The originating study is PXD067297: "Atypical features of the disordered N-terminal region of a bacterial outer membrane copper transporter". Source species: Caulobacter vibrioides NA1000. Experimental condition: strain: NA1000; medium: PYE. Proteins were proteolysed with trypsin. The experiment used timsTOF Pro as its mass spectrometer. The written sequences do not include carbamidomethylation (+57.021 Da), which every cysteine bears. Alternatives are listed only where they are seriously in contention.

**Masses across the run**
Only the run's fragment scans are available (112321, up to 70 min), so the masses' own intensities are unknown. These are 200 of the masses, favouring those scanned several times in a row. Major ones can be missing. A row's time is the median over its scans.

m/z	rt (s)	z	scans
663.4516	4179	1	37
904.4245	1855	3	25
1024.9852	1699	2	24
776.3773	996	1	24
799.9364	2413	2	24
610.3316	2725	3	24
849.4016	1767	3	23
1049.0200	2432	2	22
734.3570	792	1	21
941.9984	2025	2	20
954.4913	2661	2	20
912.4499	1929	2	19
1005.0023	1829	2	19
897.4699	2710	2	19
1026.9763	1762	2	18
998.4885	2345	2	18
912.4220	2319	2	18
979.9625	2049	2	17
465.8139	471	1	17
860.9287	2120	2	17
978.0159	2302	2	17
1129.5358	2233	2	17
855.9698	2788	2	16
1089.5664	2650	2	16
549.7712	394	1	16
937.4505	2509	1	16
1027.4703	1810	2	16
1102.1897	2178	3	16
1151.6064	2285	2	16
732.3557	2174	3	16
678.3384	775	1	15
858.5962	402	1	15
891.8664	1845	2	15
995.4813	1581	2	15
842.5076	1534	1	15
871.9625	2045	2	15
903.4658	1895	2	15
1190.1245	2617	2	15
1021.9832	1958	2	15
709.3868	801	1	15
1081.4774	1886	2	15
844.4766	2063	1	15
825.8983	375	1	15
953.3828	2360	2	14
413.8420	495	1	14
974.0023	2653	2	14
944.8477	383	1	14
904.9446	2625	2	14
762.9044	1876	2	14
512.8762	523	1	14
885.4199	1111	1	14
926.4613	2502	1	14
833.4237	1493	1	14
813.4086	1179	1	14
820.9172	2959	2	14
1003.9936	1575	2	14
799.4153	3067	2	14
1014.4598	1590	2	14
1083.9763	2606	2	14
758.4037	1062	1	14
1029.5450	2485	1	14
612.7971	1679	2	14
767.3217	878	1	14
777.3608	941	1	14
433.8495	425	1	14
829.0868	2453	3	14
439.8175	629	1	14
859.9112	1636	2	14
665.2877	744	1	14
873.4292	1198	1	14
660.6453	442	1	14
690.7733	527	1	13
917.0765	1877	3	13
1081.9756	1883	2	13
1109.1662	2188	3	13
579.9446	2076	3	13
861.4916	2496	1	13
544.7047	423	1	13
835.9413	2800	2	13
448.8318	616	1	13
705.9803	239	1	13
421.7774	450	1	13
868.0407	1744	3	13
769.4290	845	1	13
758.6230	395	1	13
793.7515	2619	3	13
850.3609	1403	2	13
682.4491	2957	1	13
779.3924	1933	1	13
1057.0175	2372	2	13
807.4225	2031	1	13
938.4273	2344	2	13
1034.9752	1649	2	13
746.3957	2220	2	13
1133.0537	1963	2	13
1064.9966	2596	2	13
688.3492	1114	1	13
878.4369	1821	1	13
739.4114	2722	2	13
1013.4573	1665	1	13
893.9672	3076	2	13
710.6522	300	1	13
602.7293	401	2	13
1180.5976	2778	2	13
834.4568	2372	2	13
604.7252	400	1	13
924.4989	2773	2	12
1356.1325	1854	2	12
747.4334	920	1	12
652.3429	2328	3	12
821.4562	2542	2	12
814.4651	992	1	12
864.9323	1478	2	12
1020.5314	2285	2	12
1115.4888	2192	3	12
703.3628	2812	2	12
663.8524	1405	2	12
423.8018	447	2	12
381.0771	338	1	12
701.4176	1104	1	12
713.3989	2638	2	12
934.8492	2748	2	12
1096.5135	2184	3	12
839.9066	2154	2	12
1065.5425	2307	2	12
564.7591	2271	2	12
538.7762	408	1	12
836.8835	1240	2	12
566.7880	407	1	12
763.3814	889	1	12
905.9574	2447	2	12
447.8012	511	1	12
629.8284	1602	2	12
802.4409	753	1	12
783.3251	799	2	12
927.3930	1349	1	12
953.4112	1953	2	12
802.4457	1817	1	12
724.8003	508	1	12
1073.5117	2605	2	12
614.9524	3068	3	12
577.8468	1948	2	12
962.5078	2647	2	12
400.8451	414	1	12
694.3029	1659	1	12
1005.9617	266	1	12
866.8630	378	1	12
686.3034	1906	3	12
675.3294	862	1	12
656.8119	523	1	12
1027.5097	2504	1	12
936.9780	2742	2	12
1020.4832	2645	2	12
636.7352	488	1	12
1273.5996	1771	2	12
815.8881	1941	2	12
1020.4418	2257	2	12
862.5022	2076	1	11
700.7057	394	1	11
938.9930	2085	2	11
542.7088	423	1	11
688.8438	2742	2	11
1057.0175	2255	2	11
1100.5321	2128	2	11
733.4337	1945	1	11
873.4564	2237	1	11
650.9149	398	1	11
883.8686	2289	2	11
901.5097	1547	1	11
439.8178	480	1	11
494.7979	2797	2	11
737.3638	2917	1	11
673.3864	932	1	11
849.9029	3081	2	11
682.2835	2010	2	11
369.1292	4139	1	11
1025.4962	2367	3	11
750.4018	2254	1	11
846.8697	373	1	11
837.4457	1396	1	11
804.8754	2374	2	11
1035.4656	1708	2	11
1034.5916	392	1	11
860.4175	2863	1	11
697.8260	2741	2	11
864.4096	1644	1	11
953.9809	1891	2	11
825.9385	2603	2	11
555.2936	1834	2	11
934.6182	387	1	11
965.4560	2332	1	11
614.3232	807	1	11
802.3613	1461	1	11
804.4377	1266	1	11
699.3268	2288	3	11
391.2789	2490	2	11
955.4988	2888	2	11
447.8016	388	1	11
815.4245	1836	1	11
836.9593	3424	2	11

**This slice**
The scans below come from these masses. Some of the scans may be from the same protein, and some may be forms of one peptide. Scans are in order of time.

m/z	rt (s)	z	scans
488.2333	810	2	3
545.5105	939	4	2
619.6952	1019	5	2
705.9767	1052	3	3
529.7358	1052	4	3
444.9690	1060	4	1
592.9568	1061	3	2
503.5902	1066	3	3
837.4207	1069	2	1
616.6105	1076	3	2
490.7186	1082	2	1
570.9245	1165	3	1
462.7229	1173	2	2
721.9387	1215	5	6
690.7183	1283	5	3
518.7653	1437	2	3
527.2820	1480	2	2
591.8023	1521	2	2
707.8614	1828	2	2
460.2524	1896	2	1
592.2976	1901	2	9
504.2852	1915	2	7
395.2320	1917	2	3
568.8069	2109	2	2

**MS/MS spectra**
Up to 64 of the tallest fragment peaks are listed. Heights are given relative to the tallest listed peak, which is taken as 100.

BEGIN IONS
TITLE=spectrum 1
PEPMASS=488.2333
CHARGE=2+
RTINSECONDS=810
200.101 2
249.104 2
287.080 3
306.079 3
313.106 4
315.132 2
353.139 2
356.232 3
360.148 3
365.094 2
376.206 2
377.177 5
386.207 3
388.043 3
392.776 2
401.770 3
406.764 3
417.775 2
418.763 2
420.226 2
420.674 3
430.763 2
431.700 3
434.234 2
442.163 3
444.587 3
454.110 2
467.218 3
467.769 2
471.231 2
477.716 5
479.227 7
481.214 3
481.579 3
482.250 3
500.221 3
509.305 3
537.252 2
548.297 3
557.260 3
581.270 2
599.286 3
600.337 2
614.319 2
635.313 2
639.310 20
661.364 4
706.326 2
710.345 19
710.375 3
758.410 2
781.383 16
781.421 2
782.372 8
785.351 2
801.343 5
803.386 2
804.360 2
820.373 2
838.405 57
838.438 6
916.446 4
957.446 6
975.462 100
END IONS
Assignments:
y3 +SDR: 377.18
y5 +YV: 639.31
y6 +A: 710.35
y7 +A: 781.38
y8 +G: 838.41
b5: 500.22
b6 +V: 599.29
b8 +SD: 801.34
y3-NH3: 360.15
parent-H2O²⁺: 479.23
parent: 975.46
int(GAA): 200.10
Top candidate: HGAAYVSDR - 0.99

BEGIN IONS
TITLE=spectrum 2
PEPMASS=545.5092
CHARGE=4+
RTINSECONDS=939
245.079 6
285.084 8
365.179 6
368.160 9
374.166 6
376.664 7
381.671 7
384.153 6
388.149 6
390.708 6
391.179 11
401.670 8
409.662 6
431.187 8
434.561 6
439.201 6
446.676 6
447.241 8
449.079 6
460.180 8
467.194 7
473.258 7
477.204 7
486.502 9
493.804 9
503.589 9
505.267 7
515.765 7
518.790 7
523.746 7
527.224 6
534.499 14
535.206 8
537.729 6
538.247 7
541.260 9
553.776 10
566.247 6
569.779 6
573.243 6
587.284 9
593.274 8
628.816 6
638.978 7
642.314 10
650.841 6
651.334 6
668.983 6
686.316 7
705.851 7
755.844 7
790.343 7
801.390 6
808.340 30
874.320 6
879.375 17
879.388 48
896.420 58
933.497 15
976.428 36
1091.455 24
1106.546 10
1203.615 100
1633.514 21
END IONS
Assignments:
y8: 896.42
y10 +PI: 1106.55
y10²⁺: 553.78
y11 +P: 1203.62
y12²⁺ +P: 650.84
y14³⁺ +HA: 503.59
b7: 808.34
b8 +A: 879.38
b9 +P: 976.43
b12²⁺ +PPI: 642.31
b19³⁺: 668.98
y7-H2O²⁺: 391.18
y8-NH3: 879.39
b7-H2O: 790.34
b8-H2O²⁺: 431.19
parent-NH3⁴⁺: 541.26
int(MHHA): 477.20
Top candidate: AGHHMHHAPPPIPTDHAAER - 0.80

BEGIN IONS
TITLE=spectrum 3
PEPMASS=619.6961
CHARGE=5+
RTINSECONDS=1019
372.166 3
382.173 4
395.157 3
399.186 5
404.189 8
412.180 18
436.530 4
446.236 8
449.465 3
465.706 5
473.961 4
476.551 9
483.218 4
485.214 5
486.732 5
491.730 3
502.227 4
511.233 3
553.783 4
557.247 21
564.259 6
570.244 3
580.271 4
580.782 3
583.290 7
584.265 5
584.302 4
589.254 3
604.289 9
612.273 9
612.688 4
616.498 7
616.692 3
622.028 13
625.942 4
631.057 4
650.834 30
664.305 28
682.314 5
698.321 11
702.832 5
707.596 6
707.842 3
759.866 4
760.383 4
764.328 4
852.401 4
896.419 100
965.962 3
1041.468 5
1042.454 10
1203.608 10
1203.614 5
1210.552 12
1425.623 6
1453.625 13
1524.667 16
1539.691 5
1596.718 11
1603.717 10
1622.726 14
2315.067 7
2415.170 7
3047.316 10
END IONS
Assignments:
y4: 446.24
y5 +H: 583.29
y6 +D: 698.32
y8 +PT: 896.42
y10²⁺ +PI: 553.78
y11 +P: 1203.61
y12²⁺ +P: 650.83
b7: 682.31
b7-H2O: 664.31
int(PQAD): 412.18
Top candidate: QAAPQADPHAGHHMHHAPPPIPTDHAAER - 0.90

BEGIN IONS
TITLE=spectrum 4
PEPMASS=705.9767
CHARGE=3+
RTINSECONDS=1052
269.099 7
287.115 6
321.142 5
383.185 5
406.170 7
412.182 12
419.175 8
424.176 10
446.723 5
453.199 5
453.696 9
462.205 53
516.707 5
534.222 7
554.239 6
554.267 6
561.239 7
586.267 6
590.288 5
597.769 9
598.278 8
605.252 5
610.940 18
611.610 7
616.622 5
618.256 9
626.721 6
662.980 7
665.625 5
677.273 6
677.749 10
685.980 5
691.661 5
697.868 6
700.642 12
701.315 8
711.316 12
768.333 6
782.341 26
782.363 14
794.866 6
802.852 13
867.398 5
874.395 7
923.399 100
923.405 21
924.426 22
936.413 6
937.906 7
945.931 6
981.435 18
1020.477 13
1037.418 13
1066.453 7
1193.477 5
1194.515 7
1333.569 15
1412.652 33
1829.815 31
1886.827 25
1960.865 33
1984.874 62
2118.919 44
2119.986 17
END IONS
Assignments:
y2 +MH: 287.12
y3 +H: 424.18
y4 +H: 561.24
y5 +G: 618.26
y8 +PHA: 923.41
y8²⁺: 462.21
y15²⁺: 802.85
y16²⁺ +E: 867.40
y17³⁺ +P: 610.94
y19 +PG: 1984.87
b7: 711.32
b8 +A: 782.34
b18: 1829.82
b19 +M: 1960.87
int(GPEQ): 412.18
Top candidate: MPGPEQAAPQADPHAGHHMH - 0.99

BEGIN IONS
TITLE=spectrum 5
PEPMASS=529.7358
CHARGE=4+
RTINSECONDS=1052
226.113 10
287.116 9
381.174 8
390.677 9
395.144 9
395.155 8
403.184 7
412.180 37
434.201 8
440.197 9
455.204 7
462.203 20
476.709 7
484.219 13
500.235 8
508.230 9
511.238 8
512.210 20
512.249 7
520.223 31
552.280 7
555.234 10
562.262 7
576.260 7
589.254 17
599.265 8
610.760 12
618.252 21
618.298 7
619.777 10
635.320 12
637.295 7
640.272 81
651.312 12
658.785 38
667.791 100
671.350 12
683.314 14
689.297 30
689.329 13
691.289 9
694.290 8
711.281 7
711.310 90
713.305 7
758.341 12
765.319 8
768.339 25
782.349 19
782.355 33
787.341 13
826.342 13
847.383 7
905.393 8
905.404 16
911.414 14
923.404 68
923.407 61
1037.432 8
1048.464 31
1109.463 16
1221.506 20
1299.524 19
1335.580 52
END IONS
The same neutral mass as scan 4, at another charge and at about the same time. Shared peaks include scan 4's b7, b8, y2, y5, y8 and y8²⁺.
Assignments:
y2 +MH: 287.12
y5 +GHH: 618.25
y6 +A: 689.30
y7 +H: 826.34
y8 +P: 923.41
y8²⁺: 462.20
y10 +AD: 1109.46
y10²⁺: 555.23
y12²⁺ +PQ: 667.79
b5: 512.21
b6 +Q: 640.27
b7 +A: 711.31
b8 +A: 782.35
y12-H2O²⁺: 658.79
b7-NH3: 694.29
b8-NH3: 765.32
a5: 484.22
a7: 683.31
int(PGPE): 381.17
int(HAGH): 403.18
int(GPEQ): 412.18
int(PHAGH): 500.24
int(PHAGHH): 637.30
Top candidate: MPGPEQAAPQADPHAGHHMH - 0.99

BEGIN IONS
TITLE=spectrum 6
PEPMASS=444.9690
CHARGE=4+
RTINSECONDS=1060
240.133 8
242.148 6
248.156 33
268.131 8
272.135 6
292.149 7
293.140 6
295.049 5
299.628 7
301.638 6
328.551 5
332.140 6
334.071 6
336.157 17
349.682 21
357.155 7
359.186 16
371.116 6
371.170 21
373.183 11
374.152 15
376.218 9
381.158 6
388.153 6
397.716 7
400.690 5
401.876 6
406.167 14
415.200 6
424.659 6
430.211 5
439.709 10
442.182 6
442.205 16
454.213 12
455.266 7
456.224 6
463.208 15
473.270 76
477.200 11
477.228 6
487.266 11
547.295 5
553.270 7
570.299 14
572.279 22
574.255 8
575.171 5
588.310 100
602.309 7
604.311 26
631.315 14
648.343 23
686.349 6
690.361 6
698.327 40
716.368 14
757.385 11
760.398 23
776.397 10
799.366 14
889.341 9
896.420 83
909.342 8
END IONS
Assignments:
y5²⁺: 292.15
y6 +D: 698.33
y7 +T: 799.37
y8 +P: 896.42
y11²⁺ +PPI: 602.31
y11³⁺: 401.88
y13²⁺ +AP: 686.35
b3 +MHH: 406.17
b4 +A: 477.20
b5 +P: 574.26
b6²⁺ +P: 336.16
y8-H2O²⁺: 439.71
b3-H2O: 388.15
Top candidate: MHHAPPPIPTDHAAER - 0.99

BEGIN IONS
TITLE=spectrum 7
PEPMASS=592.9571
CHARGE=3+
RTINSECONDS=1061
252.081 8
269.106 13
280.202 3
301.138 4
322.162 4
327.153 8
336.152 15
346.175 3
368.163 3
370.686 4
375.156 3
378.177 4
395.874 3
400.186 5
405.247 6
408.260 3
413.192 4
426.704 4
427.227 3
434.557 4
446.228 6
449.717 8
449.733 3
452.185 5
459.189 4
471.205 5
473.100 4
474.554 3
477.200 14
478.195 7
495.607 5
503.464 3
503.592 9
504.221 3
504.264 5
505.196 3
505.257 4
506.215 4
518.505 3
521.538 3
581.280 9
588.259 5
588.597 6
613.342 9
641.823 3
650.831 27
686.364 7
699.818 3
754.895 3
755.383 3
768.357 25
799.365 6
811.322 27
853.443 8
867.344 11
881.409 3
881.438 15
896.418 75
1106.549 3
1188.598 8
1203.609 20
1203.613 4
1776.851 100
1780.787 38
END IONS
The same neutral mass as scan 6, at another charge and at about the same time. Shared peaks include scan 6's b4, b6²⁺, y7, y8 and y13²⁺.
Assignments:
y4: 446.23
y7 +TDH: 799.37
y7²⁺: 400.19
y8 +P: 896.42
y9²⁺ +I: 505.26
y10 +P: 1106.55
y11 +P: 1203.61
y12²⁺ +P: 650.83
y13²⁺ +A: 686.36
y14²⁺ +H: 754.90
y14³⁺: 503.59
b2 +MH: 269.11
b4 +HA: 477.20
b6²⁺ +PP: 336.15
b7 +P: 768.36
b8 +I: 881.44
y12-H2O²⁺: 641.82
b4-H2O: 459.19
b6-H2O²⁺: 327.15
a3: 378.18
a8: 853.44
parent: 1776.85
int(PPPI): 405.25
Top candidate: MHHAPPPIPTDHAAER - 0.99

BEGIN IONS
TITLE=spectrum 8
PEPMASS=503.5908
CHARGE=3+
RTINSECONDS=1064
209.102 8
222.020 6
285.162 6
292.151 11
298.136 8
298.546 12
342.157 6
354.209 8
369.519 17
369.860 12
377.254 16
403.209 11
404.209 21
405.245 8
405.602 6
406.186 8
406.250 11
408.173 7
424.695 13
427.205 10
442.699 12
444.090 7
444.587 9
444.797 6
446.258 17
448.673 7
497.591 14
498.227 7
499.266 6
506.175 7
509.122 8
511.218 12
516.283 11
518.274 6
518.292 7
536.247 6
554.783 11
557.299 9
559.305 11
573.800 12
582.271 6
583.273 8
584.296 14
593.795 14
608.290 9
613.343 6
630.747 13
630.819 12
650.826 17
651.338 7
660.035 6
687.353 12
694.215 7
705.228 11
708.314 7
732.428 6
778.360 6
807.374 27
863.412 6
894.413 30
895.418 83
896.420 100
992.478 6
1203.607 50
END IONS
Assignments:
y5²⁺: 292.15
y8 +PTD: 896.42
y11 +PPI: 1203.61
y12²⁺ +P: 650.83
b2 +HA: 209.10
b4 +PP: 403.21
b6 +PI: 613.34
y9-NH3: 992.48
y11-NH3²⁺: 593.80
parent-H2O³⁺: 497.59
int(PPPI): 405.25
Top candidate: HAPPPIPTDHAAER - 0.40

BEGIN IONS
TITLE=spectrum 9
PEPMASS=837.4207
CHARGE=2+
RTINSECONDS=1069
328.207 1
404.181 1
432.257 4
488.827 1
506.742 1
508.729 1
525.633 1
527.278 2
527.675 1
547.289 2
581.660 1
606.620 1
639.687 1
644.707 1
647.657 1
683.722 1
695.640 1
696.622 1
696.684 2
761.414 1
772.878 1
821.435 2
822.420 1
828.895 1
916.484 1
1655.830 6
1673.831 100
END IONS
Assignments:
y4: 432.26
y5 +D: 547.29
parent-NH3²⁺: 828.90
parent: 1673.83
Top candidate: LHGAAYVSDRGDVSAR - 0.60

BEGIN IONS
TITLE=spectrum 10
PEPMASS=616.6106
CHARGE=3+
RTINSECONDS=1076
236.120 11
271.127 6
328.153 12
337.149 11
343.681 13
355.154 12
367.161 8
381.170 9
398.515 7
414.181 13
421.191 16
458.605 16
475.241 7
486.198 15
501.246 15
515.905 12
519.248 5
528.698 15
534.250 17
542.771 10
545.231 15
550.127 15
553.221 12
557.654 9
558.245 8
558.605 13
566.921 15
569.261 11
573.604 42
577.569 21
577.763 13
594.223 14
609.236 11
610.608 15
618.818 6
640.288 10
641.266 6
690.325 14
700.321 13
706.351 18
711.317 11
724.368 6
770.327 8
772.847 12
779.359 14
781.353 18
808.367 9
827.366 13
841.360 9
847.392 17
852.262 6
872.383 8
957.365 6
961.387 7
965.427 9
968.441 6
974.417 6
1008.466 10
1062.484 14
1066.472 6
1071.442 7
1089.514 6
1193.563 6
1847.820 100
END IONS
Compared with scan 5, the neutral mass is about 268.10 Da lighter. The peaks in common include that scan's b7. Shifted by that mass, divided by the ion's charge: that scan's y6 to 421.19 (y4 here), y7 to 558.25 (y5 here), y8²⁺ to 328.15 (y6²⁺ here), y10 to 841.36 (y8 here).
Assignments:
y4: 421.19
y5 +H: 558.25
y6²⁺ +P: 328.15
y7 +D: 770.33
y8 +A: 841.36
y10 +PQ: 1066.47
y11²⁺ +A: 569.26
b7: 711.32
y15-H2O²⁺: 772.85
parent-H2O³⁺: 610.61
parent: 1847.82
Top candidate: MPGPEQAAPQADPHAGHH - 0.90

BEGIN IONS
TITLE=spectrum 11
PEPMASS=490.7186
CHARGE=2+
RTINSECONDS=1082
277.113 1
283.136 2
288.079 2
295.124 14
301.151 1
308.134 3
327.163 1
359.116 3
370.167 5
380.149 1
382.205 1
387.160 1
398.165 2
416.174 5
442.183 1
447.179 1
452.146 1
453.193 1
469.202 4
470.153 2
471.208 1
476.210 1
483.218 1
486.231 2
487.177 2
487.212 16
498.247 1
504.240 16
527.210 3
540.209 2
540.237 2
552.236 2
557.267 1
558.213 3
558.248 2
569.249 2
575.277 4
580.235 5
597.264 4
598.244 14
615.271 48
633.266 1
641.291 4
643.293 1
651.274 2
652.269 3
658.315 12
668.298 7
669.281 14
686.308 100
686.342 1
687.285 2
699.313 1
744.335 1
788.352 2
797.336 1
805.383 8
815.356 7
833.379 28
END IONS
Assignments:
y2 +FE: 295.12
b3 +KGD: 301.15
b4 +D: 416.17
b5 +A: 487.21
b6 +Q: 615.27
b7 +A: 686.31
b8 +F: 833.38
y2-H2O: 277.11
y4-H2O: 476.21
b3-H2O: 283.14
b4-H2O: 398.17
b5-H2O: 469.20
b6-H2O: 597.26
b6-NH3: 598.24
b7-H2O: 668.30
b7-NH3: 669.28
b8-H2O: 815.36
a7: 658.32
a8: 805.38
int(GDD): 288.08
int(GDDA): 359.12
Top candidate: KGDDAQAFE - 0.99

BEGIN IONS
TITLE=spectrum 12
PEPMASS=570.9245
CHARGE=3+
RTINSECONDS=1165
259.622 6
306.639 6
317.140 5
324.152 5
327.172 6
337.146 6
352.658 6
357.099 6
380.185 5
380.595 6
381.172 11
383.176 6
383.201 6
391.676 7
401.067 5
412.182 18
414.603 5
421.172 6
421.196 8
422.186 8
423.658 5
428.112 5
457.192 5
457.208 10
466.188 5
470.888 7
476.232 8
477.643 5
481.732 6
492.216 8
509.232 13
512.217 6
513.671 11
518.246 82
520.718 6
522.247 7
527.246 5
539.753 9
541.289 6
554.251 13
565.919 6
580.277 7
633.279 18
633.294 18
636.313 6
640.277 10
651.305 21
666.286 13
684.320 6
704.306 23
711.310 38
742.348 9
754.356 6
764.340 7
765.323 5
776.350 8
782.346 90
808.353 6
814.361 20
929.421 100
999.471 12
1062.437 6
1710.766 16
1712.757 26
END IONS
Compared with scan 10, this peptide measures about 137.06 Da lighter. The peaks in common include that scan's b7. Shifted by that mass, divided by the ion's charge: that scan's y5 to 421.20 (y4 here), y6²⁺ to 259.62 (y5²⁺ here), y7 to 633.28 (y6 here), y8 to 704.31 (y7 here), y10 to 929.42 (y9 here).
Assignments:
y4: 421.20
y5 +P: 518.25
y5²⁺: 259.62
y6 +D: 633.28
y6²⁺: 317.14
y7 +A: 704.31
y7²⁺: 352.66
y9 +PQ: 929.42
b4: 383.18
b5 +E: 512.22
b6 +Q: 640.28
b7 +A: 711.31
b8 +A: 782.35
y8-H2O: 814.36
y10-NH3²⁺: 492.22
y11-H2O²⁺: 527.25
b8-H2O: 764.34
b8-NH3: 765.32
a8: 754.36
parent: 1710.77
int(GPEQ): 412.18
int(PGPEQ): 509.23
Top candidate: MPGPEQAAPQADPHAGH - 0.95

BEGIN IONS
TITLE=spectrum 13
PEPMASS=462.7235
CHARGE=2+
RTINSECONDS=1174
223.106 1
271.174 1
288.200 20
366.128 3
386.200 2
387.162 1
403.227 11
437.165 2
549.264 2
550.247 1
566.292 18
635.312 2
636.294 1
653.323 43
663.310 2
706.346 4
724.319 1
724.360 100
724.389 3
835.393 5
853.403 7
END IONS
Assignments:
y2 +LR: 288.20
y3 +D: 403.23
y4 +Y: 566.29
y5 +S: 653.32
y6 +A: 724.36
y7 +E: 853.40
y2-NH3: 271.17
y3-NH3: 386.20
y4-NH3: 549.26
y5-H2O: 635.31
y5-NH3: 636.29
y6-H2O: 706.35
y7-H2O: 835.39
int(SYD): 366.13
int(ASYD): 437.17
Top candidate: AEASYDLR - 0.99

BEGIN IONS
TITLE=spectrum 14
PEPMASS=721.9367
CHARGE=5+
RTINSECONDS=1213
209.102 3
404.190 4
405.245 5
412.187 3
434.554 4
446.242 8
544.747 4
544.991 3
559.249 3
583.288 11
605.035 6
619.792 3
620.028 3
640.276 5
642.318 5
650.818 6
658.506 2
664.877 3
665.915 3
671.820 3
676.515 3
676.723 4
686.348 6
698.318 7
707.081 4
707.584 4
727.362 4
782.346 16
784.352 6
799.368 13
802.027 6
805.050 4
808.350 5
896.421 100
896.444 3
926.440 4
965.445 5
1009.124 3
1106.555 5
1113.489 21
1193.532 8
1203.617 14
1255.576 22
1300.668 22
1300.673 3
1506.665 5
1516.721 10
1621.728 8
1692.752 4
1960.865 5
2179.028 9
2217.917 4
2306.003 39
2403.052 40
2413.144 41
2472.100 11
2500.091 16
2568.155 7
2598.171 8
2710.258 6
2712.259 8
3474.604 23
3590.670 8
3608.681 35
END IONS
Compared with scan 3, the neutral mass is about 511.20 Da heavier. Shared peaks include scan 3's y4, y5, y6, y8 and y11. Shifted by that mass: that scan's b7 to 1193.53 (b12 here).
Assignments:
y4: 446.24
y5 +H: 583.29
y6 +D: 698.32
y7 +T: 799.37
y8 +P: 896.42
y10 +PI: 1106.56
y11 +P: 1203.62
y12 +P: 1300.67
y13²⁺ +A: 686.35
y20: 2179.03
y22 +PH: 2413.14
y22³⁺: 805.05
y33: 3474.60
b6: 640.28
b8 +AA: 782.35
b12: 1193.53
b17: 1692.75
b19 +HM: 1960.87
b22 +HHA: 2306.00
b23 +P: 2403.05
b24 +P: 2500.09
b26 +PI: 2710.26
y12-NH3²⁺: 642.32
y23-H2O²⁺: 1255.58
b21-NH3: 2217.92
a24: 2472.10
int(HA): 209.10
Top candidate: MPGPEQAAPQADPHAGHHMHHAPPPIPTDHAAER - 0.90

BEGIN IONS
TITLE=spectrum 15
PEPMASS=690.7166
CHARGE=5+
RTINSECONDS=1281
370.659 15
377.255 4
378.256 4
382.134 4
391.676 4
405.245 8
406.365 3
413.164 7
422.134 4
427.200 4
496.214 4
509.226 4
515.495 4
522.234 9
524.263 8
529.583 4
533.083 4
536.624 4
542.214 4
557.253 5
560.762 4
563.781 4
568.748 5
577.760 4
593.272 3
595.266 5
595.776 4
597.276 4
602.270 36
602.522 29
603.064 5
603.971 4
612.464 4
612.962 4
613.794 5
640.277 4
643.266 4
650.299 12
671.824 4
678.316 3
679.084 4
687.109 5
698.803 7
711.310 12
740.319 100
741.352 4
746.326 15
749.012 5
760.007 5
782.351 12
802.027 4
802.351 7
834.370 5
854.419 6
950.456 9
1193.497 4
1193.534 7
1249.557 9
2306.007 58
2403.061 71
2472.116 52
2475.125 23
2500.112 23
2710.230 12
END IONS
Relative to scan 14, this peptide measures about 156.10 Da lighter. Shared peaks include scan 14's b6, b8, b12, b22, b23, b24 and b26. Shifted by that mass: that scan's y6 to 542.21 (y5 here), y7 to 643.27 (y6 here), y8 to 740.32 (y7 here), y10 to 950.46 (y9 here).
Assignments:
y4: 427.20
y5 +D: 542.21
y6 +T: 643.27
y7 +P: 740.32
y7²⁺: 370.66
y9 +PI: 950.46
y10²⁺ +P: 524.26
b6: 640.28
b7 +A: 711.31
b8 +A: 782.35
b12: 1193.53
b22: 2306.01
b23 +P: 2403.06
b24 +P: 2500.11
b26 +PI: 2710.23
y11-H2O²⁺: 563.78
a24: 2472.12
parent-H2O⁵⁺: 687.11
int(PTDHA): 522.23
Top candidate: MPGPEQAAPQADPHAGHHMHHAPPPIPTDHAAE - 0.90

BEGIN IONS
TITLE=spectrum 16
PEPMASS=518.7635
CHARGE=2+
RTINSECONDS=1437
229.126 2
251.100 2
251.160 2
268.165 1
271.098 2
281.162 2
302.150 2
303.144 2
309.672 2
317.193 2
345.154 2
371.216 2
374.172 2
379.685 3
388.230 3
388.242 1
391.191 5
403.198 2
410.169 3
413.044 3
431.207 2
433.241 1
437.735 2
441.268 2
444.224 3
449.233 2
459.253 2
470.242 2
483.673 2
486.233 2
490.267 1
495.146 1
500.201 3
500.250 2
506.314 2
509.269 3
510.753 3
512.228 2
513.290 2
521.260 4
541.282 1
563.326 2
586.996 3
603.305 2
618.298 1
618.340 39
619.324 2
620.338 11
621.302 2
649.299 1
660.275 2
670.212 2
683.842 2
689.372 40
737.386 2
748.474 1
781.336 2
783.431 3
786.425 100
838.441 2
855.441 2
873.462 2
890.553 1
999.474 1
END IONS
Assignments:
y3 +AAR: 317.19
y4 +A: 388.23
y6 +VM: 618.34
y6²⁺: 309.67
y7 +A: 689.37
y8 +P: 786.43
y9 +S: 873.46
b2 +YS: 251.10
b6: 649.30
y2-NH3: 229.13
y9-H2O: 855.44
b5-H2O: 500.25
a6: 621.30
int(PAV): 268.17
int(AVM): 302.15
int(PAVMA): 470.24
int(PAVMAA): 541.28
Top candidate: YSPAVMAAAR - 0.99

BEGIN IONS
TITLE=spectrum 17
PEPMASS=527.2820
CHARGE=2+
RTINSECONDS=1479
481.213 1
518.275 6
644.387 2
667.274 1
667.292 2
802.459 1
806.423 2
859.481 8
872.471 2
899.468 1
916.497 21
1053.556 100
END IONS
Assignments:
y5: 644.39
y7 +GT: 802.46
y8 +G: 859.48
y9 +G: 916.50
b6: 481.21
b7 +W: 667.29
y9-NH3: 899.47
parent-H2O²⁺: 518.28
parent: 1053.56
Top candidate: HGGGTAWIVR - 0.99

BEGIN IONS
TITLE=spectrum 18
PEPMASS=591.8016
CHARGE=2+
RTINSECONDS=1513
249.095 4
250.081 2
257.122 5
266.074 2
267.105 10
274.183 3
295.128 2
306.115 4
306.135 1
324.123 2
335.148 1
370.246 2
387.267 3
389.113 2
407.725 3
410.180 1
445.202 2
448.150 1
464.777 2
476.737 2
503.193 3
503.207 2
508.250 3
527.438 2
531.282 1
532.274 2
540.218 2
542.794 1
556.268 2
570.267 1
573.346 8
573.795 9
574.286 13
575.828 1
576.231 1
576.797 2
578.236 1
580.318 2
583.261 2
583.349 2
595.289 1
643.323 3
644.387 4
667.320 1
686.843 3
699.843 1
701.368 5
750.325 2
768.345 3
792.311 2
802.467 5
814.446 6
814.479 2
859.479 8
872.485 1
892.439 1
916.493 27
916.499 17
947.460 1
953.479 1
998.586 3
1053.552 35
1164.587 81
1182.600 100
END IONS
Compared with scan 17, the neutral mass is about 129.04 Da heavier. Shared peaks include that scan's y5, y7, y8 and y9.
Assignments:
y2 +VR: 274.18
y3 +I: 387.27
y4 +W: 573.35
y5 +A: 644.39
y7 +GT: 802.47
y8 +G: 859.48
y9 +G: 916.50
y10 +H: 1053.55
b2 +EH: 267.11
b3 +G: 324.12
y3-NH3: 370.25
b2-H2O: 249.10
b3-H2O: 306.12
parent: 1182.60
Top candidate: EHGGGTAWIVR - 0.99

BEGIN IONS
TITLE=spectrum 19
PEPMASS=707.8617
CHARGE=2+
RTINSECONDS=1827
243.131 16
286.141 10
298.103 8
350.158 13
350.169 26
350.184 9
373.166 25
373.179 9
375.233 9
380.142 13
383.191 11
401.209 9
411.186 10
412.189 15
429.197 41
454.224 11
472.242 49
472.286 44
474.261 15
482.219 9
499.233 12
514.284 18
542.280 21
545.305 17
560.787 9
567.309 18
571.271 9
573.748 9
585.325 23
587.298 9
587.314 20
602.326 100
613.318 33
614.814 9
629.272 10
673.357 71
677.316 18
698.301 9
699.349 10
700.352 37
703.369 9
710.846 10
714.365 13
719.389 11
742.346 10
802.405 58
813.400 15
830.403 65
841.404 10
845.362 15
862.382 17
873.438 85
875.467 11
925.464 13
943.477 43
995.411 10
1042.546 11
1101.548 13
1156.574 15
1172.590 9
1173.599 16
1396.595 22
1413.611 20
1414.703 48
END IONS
Assignments:
y4: 474.26
y5 +A: 545.31
y6 +G: 602.33
y7 +A: 673.36
y8 +E: 802.41
y9 +A: 873.44
y11 +DL: 1101.55
y12 +A: 1172.59
b2 +LE: 243.13
b4 +AD: 429.20
b5 +L: 542.28
b6 +A: 613.32
b8 +EA: 813.40
b4-H2O: 411.19
a5: 514.28
a6: 585.33
parent-NH3²⁺: 699.35
Top candidate: LEADLAEAGAGRLE - 0.99

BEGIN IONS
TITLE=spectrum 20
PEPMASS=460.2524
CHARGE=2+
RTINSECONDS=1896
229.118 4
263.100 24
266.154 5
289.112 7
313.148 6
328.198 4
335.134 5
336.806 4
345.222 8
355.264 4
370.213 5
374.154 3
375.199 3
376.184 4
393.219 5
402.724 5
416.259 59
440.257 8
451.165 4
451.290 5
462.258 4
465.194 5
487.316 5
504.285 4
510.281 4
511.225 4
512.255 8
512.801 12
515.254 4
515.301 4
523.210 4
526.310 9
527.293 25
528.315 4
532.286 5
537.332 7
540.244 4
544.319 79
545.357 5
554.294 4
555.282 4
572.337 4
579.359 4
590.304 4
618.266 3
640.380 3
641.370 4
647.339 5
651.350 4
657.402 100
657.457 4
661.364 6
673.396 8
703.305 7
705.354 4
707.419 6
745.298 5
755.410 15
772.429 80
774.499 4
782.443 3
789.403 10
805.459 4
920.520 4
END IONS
Assignments:
y3 +GLR: 345.22
y4 +A: 416.26
y5 +Q: 544.32
y6 +L: 657.40
y7 +D: 772.43
b2 +FD: 263.10
b3 +L: 376.18
y3-NH3: 328.20
y5-NH3: 527.29
y6-NH3: 640.38
y7-NH3: 755.41
int(DL): 229.12
Top candidate: FDLQAGLR - 0.99

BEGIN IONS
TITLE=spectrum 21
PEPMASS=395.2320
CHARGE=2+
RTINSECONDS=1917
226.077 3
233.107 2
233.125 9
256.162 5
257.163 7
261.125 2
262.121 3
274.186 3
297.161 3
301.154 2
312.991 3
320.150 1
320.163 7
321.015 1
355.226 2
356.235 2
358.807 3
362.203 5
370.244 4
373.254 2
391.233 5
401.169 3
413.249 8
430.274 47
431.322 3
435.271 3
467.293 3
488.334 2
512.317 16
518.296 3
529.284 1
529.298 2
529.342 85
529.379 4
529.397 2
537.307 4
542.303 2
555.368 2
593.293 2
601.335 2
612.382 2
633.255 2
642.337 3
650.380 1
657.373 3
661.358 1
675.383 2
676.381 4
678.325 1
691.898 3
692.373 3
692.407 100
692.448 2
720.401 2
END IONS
Assignments:
y2 +VR: 274.19
y3 +V: 373.25
y4 +G: 430.27
y5 +V: 529.34
y6 +Y: 692.41
b2 +PY: 261.13
y2-NH3: 257.16
y4-NH3: 413.25
y5-NH3: 512.32
y6-NH3: 675.38
a2: 233.13
int(VGV): 256.16
Top candidate: PYVGVVR - 0.99

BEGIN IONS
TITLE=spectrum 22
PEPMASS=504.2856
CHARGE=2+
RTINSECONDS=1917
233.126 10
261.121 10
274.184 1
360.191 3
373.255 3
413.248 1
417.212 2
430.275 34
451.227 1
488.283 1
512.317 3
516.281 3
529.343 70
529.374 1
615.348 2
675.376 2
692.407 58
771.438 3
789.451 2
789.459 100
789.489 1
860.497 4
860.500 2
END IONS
Against scan 21, the neutral mass is about 218.11 Da heavier. Shared peaks include that scan's y2, y3, y4, y5 and y6.
Assignments:
y2 +VR: 274.18
y3 +V: 373.26
y4 +G: 430.28
y5 +V: 529.34
y6 +Y: 692.41
y7 +P: 789.46
y8 +A: 860.50
y4-NH3: 413.25
y5-NH3: 512.32
y6-NH3: 675.38
int(PY-CO): 233.13
int(PY): 261.12
int(PYV): 360.19
int(PYVG): 417.21
int(PYVGV): 516.28
int(PYVGVV): 615.35
Top candidate: FAPYVGVVR - 0.99

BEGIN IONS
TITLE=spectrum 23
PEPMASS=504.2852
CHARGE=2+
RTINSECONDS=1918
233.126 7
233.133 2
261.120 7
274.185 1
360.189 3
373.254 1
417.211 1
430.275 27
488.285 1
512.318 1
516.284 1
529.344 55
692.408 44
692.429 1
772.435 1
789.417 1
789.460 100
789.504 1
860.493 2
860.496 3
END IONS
The same precursor as scan 22 and at about the same time. The peaks in common include that scan's y2, y3, y4, y5, y6, y7 and y8.
Assignments:
y2 +VR: 274.19
y3 +V: 373.25
y4 +G: 430.28
y5 +V: 529.34
y6 +Y: 692.41
y7 +P: 789.46
y8 +A: 860.50
y5-NH3: 512.32
y7-NH3: 772.44
int(PY-CO): 233.13
int(PY): 261.12
int(PYV): 360.19
int(PYVG): 417.21
Top candidate: FAPYVGVVR - 0.99

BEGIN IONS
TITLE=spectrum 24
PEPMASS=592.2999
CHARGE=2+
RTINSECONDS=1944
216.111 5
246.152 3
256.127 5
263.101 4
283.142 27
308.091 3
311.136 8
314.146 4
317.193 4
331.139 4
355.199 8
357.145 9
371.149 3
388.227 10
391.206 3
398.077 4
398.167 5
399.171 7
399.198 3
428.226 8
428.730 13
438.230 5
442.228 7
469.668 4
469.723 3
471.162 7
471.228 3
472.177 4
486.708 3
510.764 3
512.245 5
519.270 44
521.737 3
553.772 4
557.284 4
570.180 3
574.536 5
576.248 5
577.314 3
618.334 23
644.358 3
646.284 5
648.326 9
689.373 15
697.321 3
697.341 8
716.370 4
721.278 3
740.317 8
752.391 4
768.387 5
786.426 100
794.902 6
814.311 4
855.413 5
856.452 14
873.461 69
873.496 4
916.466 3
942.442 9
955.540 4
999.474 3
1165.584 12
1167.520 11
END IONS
Relative to scan 16, this peptide measures about 147.07 Da heavier. Recurring here: that scan's y3, y4, y6, y7, y8 and y9. Moved by the same mass: that scan's b2 to 398.17 (b3 here).
Assignments:
y2 +AR: 246.15
y3 +A: 317.19
y4 +A: 388.23
y5 +M: 519.27
y6 +V: 618.33
y7 +A: 689.37
y8 +P: 786.43
y9 +S: 873.46
b2 +FY: 311.14
b3 +S: 398.17
y9-H2O²⁺: 428.23
a2: 283.14
int(SPA): 256.13
Top candidate: FYSPAVMAAAR - 0.99

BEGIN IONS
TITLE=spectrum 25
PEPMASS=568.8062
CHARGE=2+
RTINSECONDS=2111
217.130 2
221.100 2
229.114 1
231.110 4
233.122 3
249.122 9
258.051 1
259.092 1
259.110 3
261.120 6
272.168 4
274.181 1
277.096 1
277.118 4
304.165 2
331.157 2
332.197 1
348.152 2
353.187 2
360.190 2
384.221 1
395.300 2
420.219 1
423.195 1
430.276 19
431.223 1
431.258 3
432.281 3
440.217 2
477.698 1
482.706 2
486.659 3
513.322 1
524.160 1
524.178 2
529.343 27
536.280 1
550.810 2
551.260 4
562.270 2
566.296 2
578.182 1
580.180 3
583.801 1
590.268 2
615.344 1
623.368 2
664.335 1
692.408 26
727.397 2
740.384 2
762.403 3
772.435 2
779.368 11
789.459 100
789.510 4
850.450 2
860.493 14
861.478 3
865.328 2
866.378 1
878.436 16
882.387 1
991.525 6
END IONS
Compared with scan 22, this peptide measures about 129.04 Da heavier. Recurring here: scan 22's y4, y5, y6, y7 and y8.
Assignments:
y4: 430.28
y5 +V: 529.34
y6 +Y: 692.41
y7 +P: 789.46
y8 +A: 860.49
b2 +EF: 277.12
b3 +A: 348.15
y7-NH3: 772.44
b2-H2O: 259.11
b5-H2O: 590.27
a2: 249.12
int(PY): 261.12
int(PYV): 360.19
int(PYVGVV): 615.34
Top candidate: EFAPYVGVVR - 0.99

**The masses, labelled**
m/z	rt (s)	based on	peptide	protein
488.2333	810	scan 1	HGAAYVSDR	Copper resistance protein B (A0A0H3C699)
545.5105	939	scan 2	AGHHMHHAPPPIPTDHAAER (uncertain)	Copper resistance protein B (A0A0H3C699), if the peptide is right
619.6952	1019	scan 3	QAAPQADPHAGHHMHHAPPPIPTDHAAER	Copper resistance protein B (A0A0H3C699)
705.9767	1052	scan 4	MPGPEQAAPQADPHAGHHMH	Copper resistance protein B (A0A0H3C699)
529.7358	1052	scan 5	MPGPEQAAPQADPHAGHHMH	Copper resistance protein B (A0A0H3C699)
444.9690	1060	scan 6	MHHAPPPIPTDHAAER	Copper resistance protein B (A0A0H3C699)
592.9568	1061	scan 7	MHHAPPPIPTDHAAER	Copper resistance protein B (A0A0H3C699)
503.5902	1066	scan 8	HAPPPIPTDHAAER (only a guess)	Copper resistance protein B (A0A0H3C699), if the peptide is right
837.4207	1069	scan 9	LHGAAYVSDRGDVSAR (uncertain)	Copper resistance protein B (A0A0H3C699), if the peptide is right
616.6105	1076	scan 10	MPGPEQAAPQADPHAGHH	Copper resistance protein B (A0A0H3C699)
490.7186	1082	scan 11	KGDDAQAFE	Copper resistance protein B (A0A0H3C699)
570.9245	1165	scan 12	MPGPEQAAPQADPHAGH	Copper resistance protein B (A0A0H3C699)
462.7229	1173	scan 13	AEASYDLR	Copper resistance protein B (A0A0H3C699)
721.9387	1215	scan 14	MPGPEQAAPQADPHAGHHMHHAPPPIPTDHAAER	Copper resistance protein B (A0A0H3C699)
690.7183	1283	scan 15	MPGPEQAAPQADPHAGHHMHHAPPPIPTDHAAE	Copper resistance protein B (A0A0H3C699)
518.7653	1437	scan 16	YSPAVMAAAR	Copper resistance protein B (A0A0H3C699)
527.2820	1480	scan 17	HGGGTAWIVR	Copper resistance protein B (A0A0H3C699)
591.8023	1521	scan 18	EHGGGTAWIVR	Copper resistance protein B (A0A0H3C699)
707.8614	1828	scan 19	LEADLAEAGAGRLE	Copper resistance protein B (A0A0H3C699)
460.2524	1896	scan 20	FDLQAGLR	Copper resistance protein B (A0A0H3C699)
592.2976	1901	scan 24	FYSPAVMAAAR	Copper resistance protein B (A0A0H3C699)
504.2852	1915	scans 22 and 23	FAPYVGVVR	Copper resistance protein B (A0A0H3C699)
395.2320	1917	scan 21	PYVGVVR	Copper resistance protein B (A0A0H3C699)
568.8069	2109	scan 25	EFAPYVGVVR	Copper resistance protein B (A0A0H3C699)

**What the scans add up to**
- Scans 1, 3, 4, 5, 6, 7, 10, 11, 12, 13, 14, 15, 16, 17, 18, 19, 20, 21, 22, 23, 24 and 25: 19 peptides of Copper resistance protein B (CCNA_01016, A0A0H3C699). These scans cover residues 54-98, 104-114, 124-132, 175-182, 208-216, 223-230, 241-254 and 266-275 of its 302 residues. Scans 2, 8 and 9 may belong here too.